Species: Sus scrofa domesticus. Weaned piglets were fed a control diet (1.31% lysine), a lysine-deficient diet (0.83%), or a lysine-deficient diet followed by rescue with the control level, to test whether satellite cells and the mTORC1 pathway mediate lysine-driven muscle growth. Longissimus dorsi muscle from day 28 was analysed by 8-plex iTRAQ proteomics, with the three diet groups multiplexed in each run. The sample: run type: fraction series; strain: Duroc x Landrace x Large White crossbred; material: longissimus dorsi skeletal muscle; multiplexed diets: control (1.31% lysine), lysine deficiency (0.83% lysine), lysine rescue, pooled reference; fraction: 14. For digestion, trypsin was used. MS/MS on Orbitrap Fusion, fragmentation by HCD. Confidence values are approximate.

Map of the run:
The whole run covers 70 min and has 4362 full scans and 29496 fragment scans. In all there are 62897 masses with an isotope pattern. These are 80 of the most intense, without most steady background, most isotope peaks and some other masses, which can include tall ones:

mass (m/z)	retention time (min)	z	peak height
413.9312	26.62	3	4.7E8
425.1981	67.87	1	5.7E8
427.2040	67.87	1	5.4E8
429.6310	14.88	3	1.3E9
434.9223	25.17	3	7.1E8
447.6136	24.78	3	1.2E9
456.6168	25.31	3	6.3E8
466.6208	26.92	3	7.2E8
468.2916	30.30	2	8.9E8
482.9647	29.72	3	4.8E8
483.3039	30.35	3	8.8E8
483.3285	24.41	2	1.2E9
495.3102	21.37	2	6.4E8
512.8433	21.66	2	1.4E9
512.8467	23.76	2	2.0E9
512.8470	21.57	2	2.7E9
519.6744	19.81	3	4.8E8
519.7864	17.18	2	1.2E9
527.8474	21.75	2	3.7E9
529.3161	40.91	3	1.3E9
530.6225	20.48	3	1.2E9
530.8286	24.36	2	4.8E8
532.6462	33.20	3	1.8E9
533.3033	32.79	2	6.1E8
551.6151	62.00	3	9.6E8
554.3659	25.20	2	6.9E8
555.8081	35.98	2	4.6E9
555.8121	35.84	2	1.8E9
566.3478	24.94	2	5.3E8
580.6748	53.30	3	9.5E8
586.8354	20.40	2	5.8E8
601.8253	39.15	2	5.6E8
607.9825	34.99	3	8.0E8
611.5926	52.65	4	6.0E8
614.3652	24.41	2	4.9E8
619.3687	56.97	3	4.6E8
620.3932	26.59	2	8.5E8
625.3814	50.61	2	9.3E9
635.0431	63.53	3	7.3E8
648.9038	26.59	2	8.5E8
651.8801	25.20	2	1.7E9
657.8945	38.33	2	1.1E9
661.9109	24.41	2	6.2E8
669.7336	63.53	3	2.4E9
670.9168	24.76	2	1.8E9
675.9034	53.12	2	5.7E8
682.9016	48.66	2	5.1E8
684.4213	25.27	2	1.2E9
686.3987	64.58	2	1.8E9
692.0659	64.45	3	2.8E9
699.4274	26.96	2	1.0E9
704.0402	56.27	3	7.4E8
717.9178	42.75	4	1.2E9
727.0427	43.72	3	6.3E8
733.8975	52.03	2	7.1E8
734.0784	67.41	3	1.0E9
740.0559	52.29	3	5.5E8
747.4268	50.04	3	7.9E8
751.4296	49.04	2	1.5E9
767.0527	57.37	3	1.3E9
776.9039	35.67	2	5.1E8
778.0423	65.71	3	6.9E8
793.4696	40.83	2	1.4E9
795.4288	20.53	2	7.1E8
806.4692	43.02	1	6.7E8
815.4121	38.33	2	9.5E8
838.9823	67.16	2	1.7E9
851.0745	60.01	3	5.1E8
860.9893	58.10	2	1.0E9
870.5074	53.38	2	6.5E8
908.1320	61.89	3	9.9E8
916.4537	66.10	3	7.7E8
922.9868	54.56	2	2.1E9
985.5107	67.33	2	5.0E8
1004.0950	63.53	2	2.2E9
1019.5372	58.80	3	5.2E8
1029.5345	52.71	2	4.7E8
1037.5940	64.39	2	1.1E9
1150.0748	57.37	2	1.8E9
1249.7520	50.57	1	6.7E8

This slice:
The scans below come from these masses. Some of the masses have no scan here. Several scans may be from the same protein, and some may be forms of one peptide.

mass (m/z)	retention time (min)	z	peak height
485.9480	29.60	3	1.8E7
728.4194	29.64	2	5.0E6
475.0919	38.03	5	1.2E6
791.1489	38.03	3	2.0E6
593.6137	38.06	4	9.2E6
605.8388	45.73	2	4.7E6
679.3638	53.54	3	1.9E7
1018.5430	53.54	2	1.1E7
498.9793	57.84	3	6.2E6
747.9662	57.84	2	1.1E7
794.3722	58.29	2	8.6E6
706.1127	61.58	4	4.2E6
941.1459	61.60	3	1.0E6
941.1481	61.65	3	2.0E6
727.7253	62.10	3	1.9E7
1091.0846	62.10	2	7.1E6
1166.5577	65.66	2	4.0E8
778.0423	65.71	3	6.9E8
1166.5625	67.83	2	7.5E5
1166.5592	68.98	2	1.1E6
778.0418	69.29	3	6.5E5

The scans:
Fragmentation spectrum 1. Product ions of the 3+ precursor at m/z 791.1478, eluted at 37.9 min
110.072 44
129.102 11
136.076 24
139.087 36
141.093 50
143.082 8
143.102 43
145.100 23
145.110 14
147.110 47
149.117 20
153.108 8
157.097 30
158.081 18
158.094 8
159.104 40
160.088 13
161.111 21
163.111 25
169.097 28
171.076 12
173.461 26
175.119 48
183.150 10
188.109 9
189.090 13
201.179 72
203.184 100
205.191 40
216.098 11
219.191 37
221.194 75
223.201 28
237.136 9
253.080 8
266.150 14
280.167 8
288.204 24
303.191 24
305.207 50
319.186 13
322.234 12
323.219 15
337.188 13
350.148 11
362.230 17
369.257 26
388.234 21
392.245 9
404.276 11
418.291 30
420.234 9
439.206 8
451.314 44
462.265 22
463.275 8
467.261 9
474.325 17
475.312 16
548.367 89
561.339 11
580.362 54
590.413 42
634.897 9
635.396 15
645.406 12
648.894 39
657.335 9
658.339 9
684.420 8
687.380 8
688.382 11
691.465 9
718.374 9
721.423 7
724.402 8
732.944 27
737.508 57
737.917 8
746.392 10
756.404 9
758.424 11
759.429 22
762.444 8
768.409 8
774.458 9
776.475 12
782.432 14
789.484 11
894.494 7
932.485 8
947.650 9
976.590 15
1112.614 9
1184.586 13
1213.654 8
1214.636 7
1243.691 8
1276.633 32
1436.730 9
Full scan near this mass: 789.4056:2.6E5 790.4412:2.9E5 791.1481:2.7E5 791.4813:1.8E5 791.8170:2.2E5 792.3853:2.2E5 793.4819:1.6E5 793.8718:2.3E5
Suggested sequence: (+304.21)-K(+304.21)PLPDHVSIVEPK(+304.21) - 99%
What each peak is:
- 548.367: y2
- 737.508: b1
- 580.362: b5²⁺
- 110.072: immonium H
- 451.314: y1
- 648.894: b6²⁺
- 732.944: b8-H2O²⁺
- 369.257: b1²⁺
- 474.325: b3²⁺
- 976.590: y6
- 776.475: y4
- 789.484: b9-H2O²⁺
- 947.650: b3

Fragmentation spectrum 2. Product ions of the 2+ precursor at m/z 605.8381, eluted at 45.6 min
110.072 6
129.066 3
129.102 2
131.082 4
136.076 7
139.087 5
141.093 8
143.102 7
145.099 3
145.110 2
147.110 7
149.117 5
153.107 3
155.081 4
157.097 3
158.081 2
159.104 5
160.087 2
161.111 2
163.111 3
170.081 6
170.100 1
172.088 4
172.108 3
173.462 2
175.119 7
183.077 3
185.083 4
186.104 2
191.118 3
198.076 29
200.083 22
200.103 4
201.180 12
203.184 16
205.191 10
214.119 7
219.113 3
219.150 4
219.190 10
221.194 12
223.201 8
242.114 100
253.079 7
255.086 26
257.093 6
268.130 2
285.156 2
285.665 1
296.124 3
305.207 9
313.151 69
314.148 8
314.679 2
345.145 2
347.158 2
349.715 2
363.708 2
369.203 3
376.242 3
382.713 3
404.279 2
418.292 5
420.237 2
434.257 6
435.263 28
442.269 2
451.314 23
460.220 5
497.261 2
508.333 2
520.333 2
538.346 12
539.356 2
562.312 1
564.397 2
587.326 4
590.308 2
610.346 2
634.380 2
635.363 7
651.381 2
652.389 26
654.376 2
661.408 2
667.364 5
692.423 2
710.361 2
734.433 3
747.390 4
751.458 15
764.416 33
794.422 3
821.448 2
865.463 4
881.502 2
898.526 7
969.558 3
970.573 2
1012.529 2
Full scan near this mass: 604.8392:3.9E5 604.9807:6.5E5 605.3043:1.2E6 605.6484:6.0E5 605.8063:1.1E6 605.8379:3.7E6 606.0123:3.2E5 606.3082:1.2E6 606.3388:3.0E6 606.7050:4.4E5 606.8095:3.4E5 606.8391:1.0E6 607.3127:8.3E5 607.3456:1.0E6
Suggested sequence: (+42.01)-AQAFVNSK(+304.21) - 99%
What each peak is:
- 242.114: b2
- 313.151: b3
- 652.389: y3
- 451.314: y1
- 751.458: y4
- 538.346: y2
- 635.363: y3-NH3
- 898.526: y5
- 214.119: a2
- 460.220: b4
- 296.124: b3-NH3
- 734.433: y4-NH3
- 969.558: y6
- 376.242: y4²⁺
- 285.156: a3
- 634.380: y3-H2O
- 881.502: y5-NH3
- 520.333: y2-H2O

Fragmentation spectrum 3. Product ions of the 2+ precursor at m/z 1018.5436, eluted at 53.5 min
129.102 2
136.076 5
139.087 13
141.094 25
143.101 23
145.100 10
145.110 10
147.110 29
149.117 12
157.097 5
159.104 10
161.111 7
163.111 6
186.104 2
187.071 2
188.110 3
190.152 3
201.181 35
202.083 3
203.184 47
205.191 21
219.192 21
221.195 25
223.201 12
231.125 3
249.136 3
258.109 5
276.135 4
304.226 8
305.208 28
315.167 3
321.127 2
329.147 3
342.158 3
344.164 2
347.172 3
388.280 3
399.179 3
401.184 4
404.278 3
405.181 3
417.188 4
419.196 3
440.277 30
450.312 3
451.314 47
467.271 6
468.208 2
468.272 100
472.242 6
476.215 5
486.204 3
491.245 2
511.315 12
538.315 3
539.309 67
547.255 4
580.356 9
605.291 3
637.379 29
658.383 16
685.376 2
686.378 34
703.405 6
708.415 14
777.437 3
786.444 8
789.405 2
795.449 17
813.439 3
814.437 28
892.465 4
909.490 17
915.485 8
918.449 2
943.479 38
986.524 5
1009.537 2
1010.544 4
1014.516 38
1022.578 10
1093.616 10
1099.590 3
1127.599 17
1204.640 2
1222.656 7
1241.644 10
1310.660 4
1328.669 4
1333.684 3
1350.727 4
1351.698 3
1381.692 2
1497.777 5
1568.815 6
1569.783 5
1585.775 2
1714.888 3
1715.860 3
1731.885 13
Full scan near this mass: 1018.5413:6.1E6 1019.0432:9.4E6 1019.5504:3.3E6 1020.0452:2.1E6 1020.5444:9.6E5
Suggested sequence: (+304.21)-YAFQEALNSAGEK(+304.21) - 99%
What each peak is:
- 468.272: b1
- 539.309: b2
- 451.314: y1
- 943.479: b5
- 1014.516: b6
- 686.378: b3
- 440.277: a1
- 637.379: y3
- 814.437: b4
- 1127.599: b7
- 909.490: y6
- 795.449: y5
- 658.383: a3
- 708.415: y4
- 511.315: a2
- 1093.616: y8
- 1022.578: y7
- 1241.644: b8
- 580.356: y2
- 915.485: a5
- 786.444: a4
- 1222.656: y9
- 1568.815: y12
- 258.109: int(QE)
- 1497.777: y11
- 476.215: int(AFQE)
- 986.524: a6
- 136.076: immonium Y
- 276.135: int(FQ)
- 892.465: y6-NH3
- 1328.669: b9
- 1310.660: b9-H2O
- 329.147: int(QEA)
- 1333.684: y10-NH3
- 777.437: y5-H2O
- 347.172: int(AFQ)
- 315.167: int(LNS)
- 202.083: int(NS)
- 1381.692: b10-H2O
- 1009.537: precursor-H2O²⁺
- 1585.775: b12
- 1204.640: y9-H2O
- 187.071: int(GE)

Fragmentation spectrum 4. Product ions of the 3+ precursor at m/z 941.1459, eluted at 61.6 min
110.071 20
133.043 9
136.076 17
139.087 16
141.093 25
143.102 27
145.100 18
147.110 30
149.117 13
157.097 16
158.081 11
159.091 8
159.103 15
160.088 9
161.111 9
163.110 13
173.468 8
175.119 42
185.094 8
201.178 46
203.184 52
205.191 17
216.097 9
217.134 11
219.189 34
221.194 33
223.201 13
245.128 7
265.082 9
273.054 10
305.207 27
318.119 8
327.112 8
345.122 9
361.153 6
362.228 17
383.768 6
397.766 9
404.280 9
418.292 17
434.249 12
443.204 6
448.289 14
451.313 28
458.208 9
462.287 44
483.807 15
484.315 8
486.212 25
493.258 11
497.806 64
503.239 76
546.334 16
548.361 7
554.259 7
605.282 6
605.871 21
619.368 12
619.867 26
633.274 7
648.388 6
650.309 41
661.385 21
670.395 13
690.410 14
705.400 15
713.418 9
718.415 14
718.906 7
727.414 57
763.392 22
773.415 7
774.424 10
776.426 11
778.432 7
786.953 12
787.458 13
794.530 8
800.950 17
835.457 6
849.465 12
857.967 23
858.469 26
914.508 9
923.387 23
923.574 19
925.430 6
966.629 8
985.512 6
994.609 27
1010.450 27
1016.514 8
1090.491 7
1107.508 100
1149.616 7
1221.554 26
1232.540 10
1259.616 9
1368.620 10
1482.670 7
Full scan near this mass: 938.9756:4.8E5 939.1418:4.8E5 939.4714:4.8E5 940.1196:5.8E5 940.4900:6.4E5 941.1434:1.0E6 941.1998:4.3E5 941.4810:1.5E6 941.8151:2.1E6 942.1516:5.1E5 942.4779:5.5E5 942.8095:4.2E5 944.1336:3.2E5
Suggested sequence: (+304.21)-GK(+304.21)EAPFTNFNPSC(+57.02)LFPAC(+57.02)R - 99%
What each peak is:
- 1107.508: y9
- 503.239: y4
- 497.806: b4²⁺
- 727.414: b8²⁺
- 462.287: b3²⁺
- 175.119: y1
- 650.309: y5
- 1010.450: y8
- 994.609: b4
- 858.469: b10²⁺ M+1
- 1221.554: y10
- 619.867: b6²⁺
- 486.212: y4-NH3
- 857.967: b10²⁺
- 763.392: y6
- 661.385: b7-H2O²⁺
- 923.574: b3
- 800.950: b9²⁺
- 362.228: b1
- 546.334: b5²⁺
- 157.097: int(PS-CO)
- 718.415: b8-H2O²⁺
- 670.395: b7²⁺
- 849.465: b10-NH3²⁺
- 217.134: int(PF-CO)
- 1368.620: y11
- 397.766: b2²⁺
- 216.097: int(TN)
- 458.208: int(PSC(+57.02)L)
- 133.043: immonium C(cam)
- 345.122: int(PSC(+57.02))
- 327.112: int(PSC(+57.02)-H2O)
- 185.094: int(PS)
- 318.119: y2-NH3
- 794.530: b2
- 633.274: y5-NH3
- 718.906: b8-NH3²⁺
- 245.128: int(PF)
- 554.259: y9²⁺
- 1090.491: y9-NH3
- 1482.670: y12
- 361.153: int(SC(+57.02)L)

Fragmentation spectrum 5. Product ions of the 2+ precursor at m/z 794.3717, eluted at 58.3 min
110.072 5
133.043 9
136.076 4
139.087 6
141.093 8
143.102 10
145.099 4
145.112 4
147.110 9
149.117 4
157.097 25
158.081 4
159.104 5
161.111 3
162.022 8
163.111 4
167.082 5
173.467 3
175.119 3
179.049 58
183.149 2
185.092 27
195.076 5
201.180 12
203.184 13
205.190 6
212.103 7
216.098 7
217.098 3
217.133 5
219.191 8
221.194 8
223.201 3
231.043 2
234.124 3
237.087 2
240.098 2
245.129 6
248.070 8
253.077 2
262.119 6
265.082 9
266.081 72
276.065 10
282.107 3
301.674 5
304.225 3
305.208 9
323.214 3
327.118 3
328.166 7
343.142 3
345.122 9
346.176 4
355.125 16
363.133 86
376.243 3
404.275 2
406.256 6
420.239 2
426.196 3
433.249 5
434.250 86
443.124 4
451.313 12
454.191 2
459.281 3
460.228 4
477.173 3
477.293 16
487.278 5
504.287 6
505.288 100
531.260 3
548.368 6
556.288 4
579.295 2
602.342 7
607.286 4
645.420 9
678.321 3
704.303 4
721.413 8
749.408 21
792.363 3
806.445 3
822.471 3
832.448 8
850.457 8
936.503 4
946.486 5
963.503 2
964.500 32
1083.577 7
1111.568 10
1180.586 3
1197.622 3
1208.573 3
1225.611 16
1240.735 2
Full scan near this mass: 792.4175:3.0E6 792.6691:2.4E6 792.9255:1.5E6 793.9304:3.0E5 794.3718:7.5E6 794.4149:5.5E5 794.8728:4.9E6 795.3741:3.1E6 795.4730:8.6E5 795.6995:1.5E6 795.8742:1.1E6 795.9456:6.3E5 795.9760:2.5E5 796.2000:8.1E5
Suggested sequence: (+304.21)-EAPFTNFNPSC(+57.02) - 99%
What each peak is:
- 505.288: b2
- 363.133: y3
- 434.250: b1
- 266.081: y2
- 179.049: y1
- 964.500: b6
- 185.092: int(PS)
- 157.097: int(PS-CO)
- 749.408: b4
- 1225.611: b8
- 477.293: a2
- 1111.568: b7
- 345.122: y3-H2O
- 133.043: immonium C(cam)
- 832.448: b5-H2O
- 850.457: b5
- 721.413: a4
- 248.070: y2-H2O
- 602.342: b3
- 216.098: int(TN)
- 212.103: int(NP)
- 328.166: int(PFT-H2O)
- 1083.577: a7
- 262.119: int(NF)
- 406.256: a1
- 245.129: int(PF)
- 217.133: int(PF-CO)
- 487.278: b2-H2O
- 167.082: int(PS-H2O)
- 946.486: b6-H2O
- 607.286: int(PFTNF)
- 346.176: int(PFT)
- 936.503: a6
- 1208.573: b8-NH3
- 234.124: int(NF-CO)
- 477.173: y4
- 1197.622: a8

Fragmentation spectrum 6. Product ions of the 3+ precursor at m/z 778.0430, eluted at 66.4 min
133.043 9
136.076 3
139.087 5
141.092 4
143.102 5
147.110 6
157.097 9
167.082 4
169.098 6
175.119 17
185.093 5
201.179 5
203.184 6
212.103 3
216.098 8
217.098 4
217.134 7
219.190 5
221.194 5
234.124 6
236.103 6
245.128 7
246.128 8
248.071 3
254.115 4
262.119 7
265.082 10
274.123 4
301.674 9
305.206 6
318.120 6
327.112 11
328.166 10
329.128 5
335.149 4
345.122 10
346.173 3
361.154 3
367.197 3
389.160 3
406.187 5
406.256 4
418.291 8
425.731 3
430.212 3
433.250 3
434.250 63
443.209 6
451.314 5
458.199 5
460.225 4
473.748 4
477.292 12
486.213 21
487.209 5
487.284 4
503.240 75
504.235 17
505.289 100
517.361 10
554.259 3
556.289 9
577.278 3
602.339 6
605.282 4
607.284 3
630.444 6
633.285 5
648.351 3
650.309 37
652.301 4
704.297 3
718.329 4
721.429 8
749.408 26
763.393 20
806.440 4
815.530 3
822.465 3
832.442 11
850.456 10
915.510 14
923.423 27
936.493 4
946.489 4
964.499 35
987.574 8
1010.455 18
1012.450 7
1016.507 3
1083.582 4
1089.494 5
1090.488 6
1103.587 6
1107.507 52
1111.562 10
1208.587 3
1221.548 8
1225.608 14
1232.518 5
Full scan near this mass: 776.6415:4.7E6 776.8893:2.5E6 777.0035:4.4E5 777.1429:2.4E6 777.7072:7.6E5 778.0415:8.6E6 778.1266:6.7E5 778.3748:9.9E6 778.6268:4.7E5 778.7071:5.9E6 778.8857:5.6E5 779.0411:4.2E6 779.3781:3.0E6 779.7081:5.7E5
Against scan 4, the neutral mass is about 489.31 Da lighter. Shared peaks include that scan's y1, y4, y5, y6, y8, y9, y9²⁺ and y10. Shifted by that mass: scan 4's b4 to 505.289 (b2 here).
Suggested sequence: (+304.21)-EAPFTNFNPSC(+57.02)LFPAC(+57.02)R - 99%
What each peak is:
- 505.289: b2
- 503.240: y4
- 434.250: b1
- 1107.507: y9
- 650.309: y5
- 964.499: b6
- 923.423: y7
- 749.408: b4
- 486.213: y4-NH3
- 763.393: y6
- 1010.455: y8
- 175.119: y1
- 1225.608: b8
- 477.292: a2
- 327.112: int(PSC(+57.02)-H2O)
- 832.442: b5-H2O
- 328.166: int(PFT-H2O)
- 1111.562: b7
- 850.456: b5
- 345.122: int(PSC(+57.02))
- 133.043: immonium C(cam)
- 157.097: int(PS-CO)
- 1221.548: y10
- 216.098: int(TN)
- 246.128: int(C(+57.02)L-CO)
- 217.134: int(PF-CO)
- 245.128: int(PF)
- 262.119: int(NF)
- 318.120: y2-NH3
- 602.339: b3
- 169.098: int(AP)
- 234.124: int(NF-CO)
- 1090.488: y9-NH3
- 329.128: int(PAC(+57.02))
- 633.285: y5-NH3
- 1089.494: y9-H2O
- 185.093: int(PS)
- 406.187: y3
- 335.149: y2
- 946.489: b6-H2O
- 274.123: int(C(+57.02)L)
- 406.256: a1
- 487.284: b2-H2O
- 167.082: int(PS-H2O)
- 1083.582: a7
- 554.259: y9²⁺
- 212.103: int(NP)
- 822.465: a5
- 607.284: int(PFTNF)
- 361.154: int(SC(+57.02)L)
- 248.071: int(SC(+57.02))
- 389.160: y3-NH3
- 346.173: int(PFT)
- 1208.587: b8-NH3

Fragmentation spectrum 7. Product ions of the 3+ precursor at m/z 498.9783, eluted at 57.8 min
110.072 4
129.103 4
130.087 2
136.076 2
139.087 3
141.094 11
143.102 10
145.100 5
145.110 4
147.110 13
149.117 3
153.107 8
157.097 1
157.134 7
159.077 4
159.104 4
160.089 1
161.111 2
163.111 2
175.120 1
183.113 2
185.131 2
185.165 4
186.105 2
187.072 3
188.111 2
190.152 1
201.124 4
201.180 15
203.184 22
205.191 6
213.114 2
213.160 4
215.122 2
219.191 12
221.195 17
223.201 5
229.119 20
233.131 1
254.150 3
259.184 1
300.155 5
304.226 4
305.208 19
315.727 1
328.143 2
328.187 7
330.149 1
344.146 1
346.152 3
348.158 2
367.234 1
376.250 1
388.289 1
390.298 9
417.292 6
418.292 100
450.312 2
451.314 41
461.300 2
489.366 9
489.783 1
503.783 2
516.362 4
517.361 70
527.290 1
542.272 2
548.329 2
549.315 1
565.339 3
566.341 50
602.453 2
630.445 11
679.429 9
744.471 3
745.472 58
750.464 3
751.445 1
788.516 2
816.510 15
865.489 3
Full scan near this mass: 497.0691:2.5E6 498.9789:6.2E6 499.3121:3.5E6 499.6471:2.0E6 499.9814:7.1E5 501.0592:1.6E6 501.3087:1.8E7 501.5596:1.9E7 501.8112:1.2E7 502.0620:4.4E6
Suggested sequence: (+304.21)-LVLDALDK(+304.21) - 99%
What each peak is:
- 418.292: b1
- 517.361: b2
- 745.472: b4
- 566.341: y2
- 451.314: y1
- 229.119: int(LD)
- 816.510: b5
- 630.445: b3
- 390.298: a1
- 489.366: a2
- 679.429: y3
- 328.187: int(VLD)
- 300.155: int(LDA)
- 159.077: int(DA-CO)
- 201.124: int(LD-CO)
- 185.165: int(VL-CO)
- 213.160: int(VL)
- 187.072: int(DA)
- 750.464: y4
- 865.489: y5
- 788.516: a5
- 548.329: y2-H2O
- 602.453: a3
- 549.315: y2-NH3
- 489.783: y6²⁺

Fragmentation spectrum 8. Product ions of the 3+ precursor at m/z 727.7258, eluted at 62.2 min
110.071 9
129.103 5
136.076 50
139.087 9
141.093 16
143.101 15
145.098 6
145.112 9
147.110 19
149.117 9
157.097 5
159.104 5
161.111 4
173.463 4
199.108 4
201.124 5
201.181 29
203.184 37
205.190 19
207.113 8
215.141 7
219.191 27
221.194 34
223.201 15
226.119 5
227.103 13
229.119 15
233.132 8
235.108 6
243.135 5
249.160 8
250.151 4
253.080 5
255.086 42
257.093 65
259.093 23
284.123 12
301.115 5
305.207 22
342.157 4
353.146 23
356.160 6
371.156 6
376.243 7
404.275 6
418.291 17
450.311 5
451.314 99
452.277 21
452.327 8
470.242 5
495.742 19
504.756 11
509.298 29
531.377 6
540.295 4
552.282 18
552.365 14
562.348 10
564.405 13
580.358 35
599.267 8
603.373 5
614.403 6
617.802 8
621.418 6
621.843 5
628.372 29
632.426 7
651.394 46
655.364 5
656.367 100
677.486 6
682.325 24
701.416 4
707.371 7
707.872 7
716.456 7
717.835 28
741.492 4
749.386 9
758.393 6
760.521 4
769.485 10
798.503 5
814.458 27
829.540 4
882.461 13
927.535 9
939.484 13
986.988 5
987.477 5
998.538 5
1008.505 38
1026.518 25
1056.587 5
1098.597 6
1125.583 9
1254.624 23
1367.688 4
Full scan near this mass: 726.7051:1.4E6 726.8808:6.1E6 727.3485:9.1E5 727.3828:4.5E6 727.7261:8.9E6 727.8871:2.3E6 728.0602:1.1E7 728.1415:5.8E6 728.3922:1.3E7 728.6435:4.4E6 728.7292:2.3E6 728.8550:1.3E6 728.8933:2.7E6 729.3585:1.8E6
Suggested sequence: (+304.21)-FGFPEGSVELYAEK(+304.21) - 99%
What each peak is:
- 656.367: b3
- 451.314: y1
- 136.076: immonium Y
- 651.394: y3
- 1008.505: b7-H2O
- 580.358: y2
- 628.372: a3
- 509.298: b2
- 814.458: y4
- 1026.518: b7
- 1254.624: b9
- 452.277: b1
- 939.484: b6
- 882.461: b5
- 284.123: int(PEG)
- 562.348: y2-H2O
- 927.535: y5
- 1125.583: b8
- 599.267: int(PEGSVE)
- 371.156: int(PEGS)
- 1056.587: y6
- 621.843: y8²⁺
- 1367.688: b10

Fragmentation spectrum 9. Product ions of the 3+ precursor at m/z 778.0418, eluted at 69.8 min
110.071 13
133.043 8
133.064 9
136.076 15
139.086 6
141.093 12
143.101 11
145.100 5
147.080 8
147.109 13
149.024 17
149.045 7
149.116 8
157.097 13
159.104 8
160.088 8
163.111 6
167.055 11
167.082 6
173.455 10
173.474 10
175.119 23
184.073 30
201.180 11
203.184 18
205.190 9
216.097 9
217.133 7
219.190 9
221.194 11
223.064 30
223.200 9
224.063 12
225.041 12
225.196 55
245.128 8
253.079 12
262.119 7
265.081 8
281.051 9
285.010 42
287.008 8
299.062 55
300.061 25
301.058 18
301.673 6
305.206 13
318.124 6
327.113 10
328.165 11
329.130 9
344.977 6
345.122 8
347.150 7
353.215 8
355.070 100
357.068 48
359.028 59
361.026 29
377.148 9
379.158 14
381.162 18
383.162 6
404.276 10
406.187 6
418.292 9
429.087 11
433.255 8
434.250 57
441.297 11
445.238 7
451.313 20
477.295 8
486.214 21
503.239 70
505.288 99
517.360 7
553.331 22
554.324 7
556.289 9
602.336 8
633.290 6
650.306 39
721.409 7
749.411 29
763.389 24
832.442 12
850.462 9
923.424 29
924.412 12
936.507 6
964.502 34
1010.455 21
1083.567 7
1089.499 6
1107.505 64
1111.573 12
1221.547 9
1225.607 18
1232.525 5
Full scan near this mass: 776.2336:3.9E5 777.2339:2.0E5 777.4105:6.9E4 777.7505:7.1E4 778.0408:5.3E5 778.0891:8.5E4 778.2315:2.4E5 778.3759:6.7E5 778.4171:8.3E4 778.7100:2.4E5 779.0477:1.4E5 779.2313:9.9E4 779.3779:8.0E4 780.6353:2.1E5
The same precursor as scan 6, but 3 min later. Shared peaks include that scan's y3, y4, y5, y6, y7, y8, y9 and y10.
Suggested sequence: (+304.21)-EAPFTNFNPSC(+57.02)LFPAC(+57.02)R - 99%
What each peak is:
- 505.288: b2
- 503.239: y4
- 1107.505: y9
- 434.250: b1
- 650.306: y5
- 964.502: b6
- 749.411: b4
- 923.424: y7
- 763.389: y6
- 175.119: y1
- 1010.455: y8
- 486.214: y4-NH3
- 1225.607: b8
- 832.442: b5-H2O
- 1111.573: b7
- 327.113: int(PSC(+57.02)-H2O)
- 850.462: b5
- 329.130: int(PAC(+57.02))
- 1221.547: y10
- 477.295: a2
- 602.336: b3
- 133.043: immonium C(cam)
- 345.122: int(PSC(+57.02))
- 318.124: y2-NH3
- 406.187: y3
- 936.507: a6
- 1089.499: y9-H2O
- 633.290: y5-NH3

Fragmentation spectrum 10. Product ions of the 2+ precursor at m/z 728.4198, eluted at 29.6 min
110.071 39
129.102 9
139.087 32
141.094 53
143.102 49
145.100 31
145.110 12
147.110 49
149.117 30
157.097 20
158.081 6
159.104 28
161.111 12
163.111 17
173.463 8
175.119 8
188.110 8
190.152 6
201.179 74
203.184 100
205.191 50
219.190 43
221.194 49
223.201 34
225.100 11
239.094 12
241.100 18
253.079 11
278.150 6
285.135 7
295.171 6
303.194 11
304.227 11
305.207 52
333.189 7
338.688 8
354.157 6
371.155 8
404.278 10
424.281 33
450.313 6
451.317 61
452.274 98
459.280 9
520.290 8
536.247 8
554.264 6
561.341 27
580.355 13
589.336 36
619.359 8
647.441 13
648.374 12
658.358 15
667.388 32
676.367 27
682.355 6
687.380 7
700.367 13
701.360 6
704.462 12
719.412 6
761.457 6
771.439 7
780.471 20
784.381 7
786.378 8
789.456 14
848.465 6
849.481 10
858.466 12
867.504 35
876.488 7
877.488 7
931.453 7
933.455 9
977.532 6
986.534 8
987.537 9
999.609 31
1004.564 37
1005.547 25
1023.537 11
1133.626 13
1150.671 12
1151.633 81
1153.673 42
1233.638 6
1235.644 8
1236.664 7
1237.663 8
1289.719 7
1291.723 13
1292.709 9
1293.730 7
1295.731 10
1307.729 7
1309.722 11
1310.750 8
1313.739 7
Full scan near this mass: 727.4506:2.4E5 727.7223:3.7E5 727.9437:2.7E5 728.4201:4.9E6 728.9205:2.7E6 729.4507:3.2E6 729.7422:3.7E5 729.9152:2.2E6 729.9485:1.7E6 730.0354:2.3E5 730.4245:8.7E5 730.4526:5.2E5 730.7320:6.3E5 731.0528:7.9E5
Suggested sequence: (+304.21)-FHSLSEK(+304.21) - 99%
What each peak is:
- 452.274: b1
- 451.317: y1
- 110.071: immonium H
- 1004.564: y6
- 589.336: b2
- 867.504: y5
- 424.281: a1
- 667.388: y3
- 561.341: a2
- 676.367: b3
- 780.471: y4
- 658.358: b3-H2O
- 789.456: b4
- 580.355: y2
- 648.374: a3
- 858.466: b5-H2O
- 849.481: y5-H2O
- 987.537: y6-NH3
- 986.534: y6-H2O
- 771.439: b4-H2O
- 877.488: b5 M+1
- 876.488: b5
- 719.412: precursor-H2O²⁺
- 761.457: a4

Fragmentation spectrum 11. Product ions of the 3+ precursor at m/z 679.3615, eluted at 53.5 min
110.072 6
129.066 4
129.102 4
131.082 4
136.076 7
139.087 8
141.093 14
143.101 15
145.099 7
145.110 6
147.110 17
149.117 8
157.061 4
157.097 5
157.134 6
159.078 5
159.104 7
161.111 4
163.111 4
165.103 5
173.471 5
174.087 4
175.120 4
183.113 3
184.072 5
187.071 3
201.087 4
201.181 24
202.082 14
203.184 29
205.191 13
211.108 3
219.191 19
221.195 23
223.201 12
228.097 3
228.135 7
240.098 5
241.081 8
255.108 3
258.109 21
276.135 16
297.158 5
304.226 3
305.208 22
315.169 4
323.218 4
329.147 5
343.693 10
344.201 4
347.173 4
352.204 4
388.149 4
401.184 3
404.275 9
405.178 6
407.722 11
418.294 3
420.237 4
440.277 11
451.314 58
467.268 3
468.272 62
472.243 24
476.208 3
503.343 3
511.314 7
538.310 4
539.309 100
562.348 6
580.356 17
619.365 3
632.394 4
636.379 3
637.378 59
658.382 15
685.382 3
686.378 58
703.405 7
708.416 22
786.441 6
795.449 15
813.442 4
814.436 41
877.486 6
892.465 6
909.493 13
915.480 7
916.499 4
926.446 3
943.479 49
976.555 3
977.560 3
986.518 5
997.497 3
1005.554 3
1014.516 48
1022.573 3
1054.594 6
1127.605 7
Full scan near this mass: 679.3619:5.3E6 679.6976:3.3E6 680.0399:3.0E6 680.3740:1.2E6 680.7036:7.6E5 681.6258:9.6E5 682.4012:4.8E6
The same neutral mass as scan 3, in a different charge state and at about the same time. Recurring here: that scan's b7, y1, y2, y3, y4, y5, y6 and y7.
Suggested sequence: (+304.21)-YAFQEALNSAGEK(+304.21) - 99%
What each peak is:
- 539.309: b2
- 468.272: b1
- 637.378: y3
- 451.314: y1
- 686.378: b3
- 943.479: b5
- 1014.516: b6
- 814.436: b4
- 708.416: y4
- 258.109: int(QE)
- 580.356: y2
- 276.135: int(FQ)
- 658.382: a3
- 795.449: y5
- 202.082: int(NS)
- 909.493: y6
- 440.277: a1
- 228.135: int(LN)
- 511.314: a2
- 1127.605: b7
- 915.480: a5
- 136.076: immonium Y
- 562.348: y2-H2O
- 786.441: a4
- 405.178: int(FQE)
- 892.465: y6-NH3
- 240.098: int(QE-H2O)
- 986.518: a6
- 329.147: int(QEA)
- 184.072: int(NS-H2O)
- 174.087: int(NS-CO)
- 538.310: y8-H2O²⁺
- 201.087: int(EA)
- 129.066: int(AG)
- 476.208: int(AFQE)
- 619.365: y3-H2O
- 926.446: b5-NH3
- 1022.573: y7
- 1005.554: y7-NH3
- 997.497: b6-NH3
- 187.071: int(GE)

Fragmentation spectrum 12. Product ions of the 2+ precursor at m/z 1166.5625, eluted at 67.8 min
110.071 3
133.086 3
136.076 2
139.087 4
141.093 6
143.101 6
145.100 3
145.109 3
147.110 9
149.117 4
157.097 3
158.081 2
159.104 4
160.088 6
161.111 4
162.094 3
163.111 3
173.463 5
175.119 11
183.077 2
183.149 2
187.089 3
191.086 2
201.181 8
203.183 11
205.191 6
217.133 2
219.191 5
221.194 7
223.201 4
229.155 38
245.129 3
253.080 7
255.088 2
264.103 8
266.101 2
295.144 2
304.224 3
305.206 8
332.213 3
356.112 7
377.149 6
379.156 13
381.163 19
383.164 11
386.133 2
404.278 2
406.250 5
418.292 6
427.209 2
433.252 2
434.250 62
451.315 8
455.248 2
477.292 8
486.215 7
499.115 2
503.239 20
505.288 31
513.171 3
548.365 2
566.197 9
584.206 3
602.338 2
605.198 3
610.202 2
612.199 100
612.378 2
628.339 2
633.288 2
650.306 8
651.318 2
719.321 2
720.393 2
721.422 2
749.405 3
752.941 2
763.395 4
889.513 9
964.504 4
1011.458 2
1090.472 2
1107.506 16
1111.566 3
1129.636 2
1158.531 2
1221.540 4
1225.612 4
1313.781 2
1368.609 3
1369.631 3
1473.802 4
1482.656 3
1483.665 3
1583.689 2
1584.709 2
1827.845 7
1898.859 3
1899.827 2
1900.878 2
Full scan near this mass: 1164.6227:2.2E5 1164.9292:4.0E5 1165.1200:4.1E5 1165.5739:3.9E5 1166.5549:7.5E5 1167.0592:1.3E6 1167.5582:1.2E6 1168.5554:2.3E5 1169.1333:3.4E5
The same neutral mass as scan 6, at another charge. Shared peaks include that scan's b7, b8, y1, y4, y5, y6, y9 and y10.
Suggested sequence: (+304.21)-EAPFTNFNPSC(+57.02)LFPAC(+57.02)R - 99%
What each peak is:
- 434.250: b1
- 505.288: b2
- 503.239: y4
- 1107.506: y9
- 175.119: y1
- 650.306: y5
- 477.292: a2
- 1827.845: y15
- 486.215: y4-NH3
- 1221.540: y10
- 763.395: y6
- 1225.612: b8
- 964.504: b6
- 1483.665: y12 M+1
- 1111.566: b7
- 1482.656: y12
- 1368.609: y11
- 749.405: b4
- 1898.859: y16
- 633.288: y5-NH3
- 1090.472: y9-NH3
- 602.338: b3
- 1583.689: y13

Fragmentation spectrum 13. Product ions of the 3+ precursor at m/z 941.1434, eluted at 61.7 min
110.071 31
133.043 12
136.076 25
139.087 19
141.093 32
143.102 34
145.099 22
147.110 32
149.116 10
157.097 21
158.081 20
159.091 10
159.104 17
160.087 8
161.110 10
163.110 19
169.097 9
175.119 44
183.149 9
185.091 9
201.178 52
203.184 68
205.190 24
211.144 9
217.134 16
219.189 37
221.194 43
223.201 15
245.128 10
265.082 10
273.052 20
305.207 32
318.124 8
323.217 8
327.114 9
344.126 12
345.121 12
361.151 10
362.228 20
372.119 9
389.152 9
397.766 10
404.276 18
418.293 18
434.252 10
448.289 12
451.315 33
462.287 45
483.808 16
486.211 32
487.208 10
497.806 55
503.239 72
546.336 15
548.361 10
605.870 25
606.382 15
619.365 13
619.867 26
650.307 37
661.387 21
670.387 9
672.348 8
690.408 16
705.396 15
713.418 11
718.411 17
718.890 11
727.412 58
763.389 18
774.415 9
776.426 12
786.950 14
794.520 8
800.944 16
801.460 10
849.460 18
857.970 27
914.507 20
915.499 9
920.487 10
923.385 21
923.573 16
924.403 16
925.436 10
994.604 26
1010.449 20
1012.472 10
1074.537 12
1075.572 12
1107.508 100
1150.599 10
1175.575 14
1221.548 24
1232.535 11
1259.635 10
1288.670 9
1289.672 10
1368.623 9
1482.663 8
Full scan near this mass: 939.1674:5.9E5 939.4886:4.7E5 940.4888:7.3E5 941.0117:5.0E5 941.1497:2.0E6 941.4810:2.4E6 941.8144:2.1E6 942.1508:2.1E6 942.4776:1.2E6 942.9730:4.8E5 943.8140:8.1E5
Same precursor as scan 4 and at about the same time. The peaks in common include that scan's y4, y5, y6, y8, y9, y10, y11 and y12.
Suggested sequence: (+304.21)-GK(+304.21)EAPFTNFNPSC(+57.02)LFPAC(+57.02)R - 99%
What each peak is:
- 1107.508: y9
- 503.239: y4
- 727.412: b8²⁺
- 497.806: b4²⁺
- 462.287: b3²⁺
- 175.119: y1
- 650.307: y5
- 486.211: y4-NH3
- 857.970: b10²⁺
- 619.867: b6²⁺
- 994.604: b4
- 1221.548: y10
- 661.387: b7-H2O²⁺
- 1010.449: y8
- 362.228: b1
- 763.389: y6
- 849.460: b10-NH3²⁺
- 718.411: b8-H2O²⁺
- 800.944: b9²⁺
- 923.573: b3
- 546.336: b5²⁺
- 133.043: immonium C(cam)
- 345.121: int(PSC(+57.02))
- 718.890: b8-NH3²⁺
- 361.151: int(SC(+57.02)L)
- 397.766: b2²⁺
- 670.387: b7²⁺
- 1368.623: y11
- 389.152: y3-NH3
- 318.124: y2-NH3
- 1482.663: y12
- 794.520: b2

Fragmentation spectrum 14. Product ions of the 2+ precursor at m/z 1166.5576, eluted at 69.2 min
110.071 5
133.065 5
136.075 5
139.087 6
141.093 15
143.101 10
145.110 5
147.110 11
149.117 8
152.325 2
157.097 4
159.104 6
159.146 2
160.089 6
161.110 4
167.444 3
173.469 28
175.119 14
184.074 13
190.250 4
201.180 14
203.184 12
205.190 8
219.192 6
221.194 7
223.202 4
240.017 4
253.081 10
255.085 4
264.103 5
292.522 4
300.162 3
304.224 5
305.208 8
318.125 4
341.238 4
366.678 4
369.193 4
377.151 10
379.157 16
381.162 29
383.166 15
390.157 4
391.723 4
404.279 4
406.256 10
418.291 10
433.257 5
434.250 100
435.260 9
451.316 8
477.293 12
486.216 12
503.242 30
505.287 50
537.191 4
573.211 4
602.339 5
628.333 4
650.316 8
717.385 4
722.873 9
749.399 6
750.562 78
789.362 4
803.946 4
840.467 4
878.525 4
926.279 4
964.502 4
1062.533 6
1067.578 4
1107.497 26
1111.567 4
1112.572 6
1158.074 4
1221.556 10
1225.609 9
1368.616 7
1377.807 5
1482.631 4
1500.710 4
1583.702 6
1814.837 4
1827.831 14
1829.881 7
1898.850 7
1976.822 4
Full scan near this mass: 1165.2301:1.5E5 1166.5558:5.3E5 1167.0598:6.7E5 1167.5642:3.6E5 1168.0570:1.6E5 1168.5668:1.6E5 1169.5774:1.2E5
The same neutral mass as scan 9, at another charge. The peaks in common include that scan's b6, b7, b8, y1, y4, y5, y9 and y10.
Suggested sequence: (+304.21)-EAPFTNFNPSC(+57.02)LFPAC(+57.02)R - 99%
What each peak is:
- 434.250: b1
- 505.287: b2
- 503.242: y4
- 1107.497: y9
- 175.119: y1
- 1827.831: y15
- 477.293: a2
- 486.216: y4-NH3
- 406.256: a1
- 1221.556: y10
- 1225.609: b8
- 650.316: y5
- 1829.881: b13
- 1368.616: y11
- 1898.850: y16
- 749.399: b4
- 1583.702: y13
- 602.339: b3
- 318.125: y2-NH3
- 964.502: b6
- 1111.567: b7

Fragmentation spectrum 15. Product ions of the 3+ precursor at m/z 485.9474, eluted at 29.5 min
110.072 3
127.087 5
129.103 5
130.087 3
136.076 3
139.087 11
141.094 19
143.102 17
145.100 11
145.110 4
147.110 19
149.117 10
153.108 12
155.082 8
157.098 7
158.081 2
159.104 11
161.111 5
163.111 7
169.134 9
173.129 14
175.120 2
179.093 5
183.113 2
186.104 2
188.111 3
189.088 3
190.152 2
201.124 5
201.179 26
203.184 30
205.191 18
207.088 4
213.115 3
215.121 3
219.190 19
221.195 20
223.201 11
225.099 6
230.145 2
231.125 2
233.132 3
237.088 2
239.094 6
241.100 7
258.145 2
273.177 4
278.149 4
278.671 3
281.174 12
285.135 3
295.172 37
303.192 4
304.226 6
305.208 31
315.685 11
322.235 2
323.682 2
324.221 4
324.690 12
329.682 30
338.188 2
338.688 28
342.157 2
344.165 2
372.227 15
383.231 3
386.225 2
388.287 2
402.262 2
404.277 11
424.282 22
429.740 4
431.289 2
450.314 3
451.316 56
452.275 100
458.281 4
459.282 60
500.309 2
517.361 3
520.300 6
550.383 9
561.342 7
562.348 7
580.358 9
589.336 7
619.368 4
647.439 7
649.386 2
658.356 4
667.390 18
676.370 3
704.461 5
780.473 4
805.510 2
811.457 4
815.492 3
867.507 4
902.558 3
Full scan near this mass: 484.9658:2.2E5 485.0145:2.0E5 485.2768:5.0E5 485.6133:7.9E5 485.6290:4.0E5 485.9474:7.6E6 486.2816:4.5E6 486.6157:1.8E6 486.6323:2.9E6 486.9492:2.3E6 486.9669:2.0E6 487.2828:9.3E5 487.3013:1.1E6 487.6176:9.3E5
The same neutral mass as scan 10, in a different charge state and at about the same time. Recurring here: scan 10's b1, b2, b3, y1, y2, y3, y4 and y5.
Suggested sequence: (+304.21)-FHSLSEK(+304.21) - 99%
What each peak is:
- 452.275: b1
- 451.316: y1
- 295.172: b2²⁺
- 329.682: b3-H2O²⁺
- 338.688: b3²⁺
- 424.282: a1
- 667.390: y3
- 580.358: y2
- 562.348: y2-H2O
- 589.336: b2
- 561.342: a2
- 780.473: y4
- 429.740: b5-H2O²⁺
- 658.356: b3-H2O
- 867.507: y5
- 110.072: immonium H
- 676.370: b3
- 386.225: b4-H2O²⁺

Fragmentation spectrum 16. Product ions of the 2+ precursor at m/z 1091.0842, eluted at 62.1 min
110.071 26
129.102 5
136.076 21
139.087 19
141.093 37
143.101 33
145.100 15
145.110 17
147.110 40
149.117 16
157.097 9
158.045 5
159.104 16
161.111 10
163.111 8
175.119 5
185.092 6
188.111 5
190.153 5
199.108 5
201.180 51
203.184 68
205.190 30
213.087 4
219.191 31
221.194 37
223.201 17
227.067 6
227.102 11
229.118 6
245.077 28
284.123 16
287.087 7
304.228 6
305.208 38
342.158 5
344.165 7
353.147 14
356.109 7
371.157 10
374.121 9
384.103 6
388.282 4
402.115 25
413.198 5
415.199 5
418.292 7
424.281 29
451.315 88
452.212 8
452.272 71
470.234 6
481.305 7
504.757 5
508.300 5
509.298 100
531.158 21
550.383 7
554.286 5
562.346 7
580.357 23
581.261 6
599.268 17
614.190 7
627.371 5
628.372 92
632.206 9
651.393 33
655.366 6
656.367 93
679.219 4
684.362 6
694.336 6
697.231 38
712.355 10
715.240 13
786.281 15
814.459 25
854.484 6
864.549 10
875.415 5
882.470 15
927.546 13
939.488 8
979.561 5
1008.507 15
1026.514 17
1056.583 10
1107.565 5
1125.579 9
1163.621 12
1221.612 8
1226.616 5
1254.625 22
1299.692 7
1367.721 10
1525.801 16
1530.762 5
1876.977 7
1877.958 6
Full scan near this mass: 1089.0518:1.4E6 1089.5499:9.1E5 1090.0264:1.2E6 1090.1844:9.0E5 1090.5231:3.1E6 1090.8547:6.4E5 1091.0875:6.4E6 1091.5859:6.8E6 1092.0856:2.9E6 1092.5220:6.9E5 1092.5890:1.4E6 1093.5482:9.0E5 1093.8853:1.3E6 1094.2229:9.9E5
Same neutral mass as scan 8, at another charge and at about the same time. The peaks in common include that scan's b8, b9, y1, y2, y3, y4, y5 and y6.
Suggested sequence: (+304.21)-FGFPEGSVELYAEK(+304.21) - 99%
What each peak is:
- 509.298: b2
- 656.367: b3
- 628.372: a3
- 451.315: y1
- 452.272: b1
- 651.393: y3
- 424.281: a1
- 814.459: y4
- 580.357: y2
- 1254.625: b9
- 136.076: immonium Y
- 599.268: int(PEGSVE)
- 1026.514: b7
- 284.123: int(PEG)
- 1525.801: y11
- 1008.507: b7-H2O
- 882.470: b5
- 927.546: y5
- 227.102: int(PE)
- 1367.721: b10
- 371.157: int(PEGS)
- 1056.583: y6
- 1125.579: b8
- 939.488: b6
- 562.346: y2-H2O
- 1299.692: y9
- 481.305: a2
- 229.118: int(VE)
- 1530.762: b11
- 199.108: int(PE-CO)
- 1107.565: b8-H2O

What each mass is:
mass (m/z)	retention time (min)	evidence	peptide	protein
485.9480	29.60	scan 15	(+304.21)-FHSLSEK(+304.21)	TXN
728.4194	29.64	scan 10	(+304.21)-FHSLSEK(+304.21)	TXN
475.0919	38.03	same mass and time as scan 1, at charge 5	(+304.21)-K(+304.21)PLPDHVSIVEPK(+304.21)	RPS3
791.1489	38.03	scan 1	(+304.21)-K(+304.21)PLPDHVSIVEPK(+304.21)	RPS3
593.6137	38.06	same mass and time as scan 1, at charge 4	(+304.21)-K(+304.21)PLPDHVSIVEPK(+304.21)	RPS3
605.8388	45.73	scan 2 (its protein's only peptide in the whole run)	(+42.01)-AQAFVNSK(+304.21)	GLRX (rests on one peptide)
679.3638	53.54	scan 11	(+304.21)-YAFQEALNSAGEK(+304.21)	TXN
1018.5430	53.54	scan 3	(+304.21)-YAFQEALNSAGEK(+304.21)	TXN
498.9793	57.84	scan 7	(+304.21)-LVLDALDK(+304.21)	CA3
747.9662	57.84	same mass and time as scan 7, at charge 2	(+304.21)-LVLDALDK(+304.21)	CA3
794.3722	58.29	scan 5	(+304.21)-EAPFTNFNPSC(+57.02)	CA3
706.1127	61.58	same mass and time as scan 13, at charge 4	(+304.21)-GK(+304.21)EAPFTNFNPSC(+57.02)LFPAC(+57.02)R	CA3
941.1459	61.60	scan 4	(+304.21)-GK(+304.21)EAPFTNFNPSC(+57.02)LFPAC(+57.02)R	CA3
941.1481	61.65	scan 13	(+304.21)-GK(+304.21)EAPFTNFNPSC(+57.02)LFPAC(+57.02)R	CA3
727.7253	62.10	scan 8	(+304.21)-FGFPEGSVELYAEK(+304.21)	RPS3
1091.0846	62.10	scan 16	(+304.21)-FGFPEGSVELYAEK(+304.21)	RPS3
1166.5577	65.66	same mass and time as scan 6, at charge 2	(+304.21)-EAPFTNFNPSC(+57.02)LFPAC(+57.02)R	CA3
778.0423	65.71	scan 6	(+304.21)-EAPFTNFNPSC(+57.02)LFPAC(+57.02)R	CA3
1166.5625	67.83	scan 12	(+304.21)-EAPFTNFNPSC(+57.02)LFPAC(+57.02)R	CA3
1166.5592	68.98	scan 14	(+304.21)-EAPFTNFNPSC(+57.02)LFPAC(+57.02)R	CA3
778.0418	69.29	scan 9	(+304.21)-EAPFTNFNPSC(+57.02)LFPAC(+57.02)R	CA3

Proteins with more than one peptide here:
- Scans 1, 8 and 16: 2 peptides of Small ribosomal subunit protein uS3 (RPS3, Q0Z8U2). These scans cover residues 77-90 and 202-214 of its 243 residues.
- Scans 3, 10, 11 and 15: 2 peptides of Thioredoxin (TXN, P82460). These scans cover residues 9-21 and 42-48 of its 105 residues.
- Scans 4, 5, 6, 7, 9, 12, 13 and 14: 4 peptides of Carbonic anhydrase 3 (CA3, Q5S1S4). These scans cover residues 158-165 and 170-188 of its 260 residues.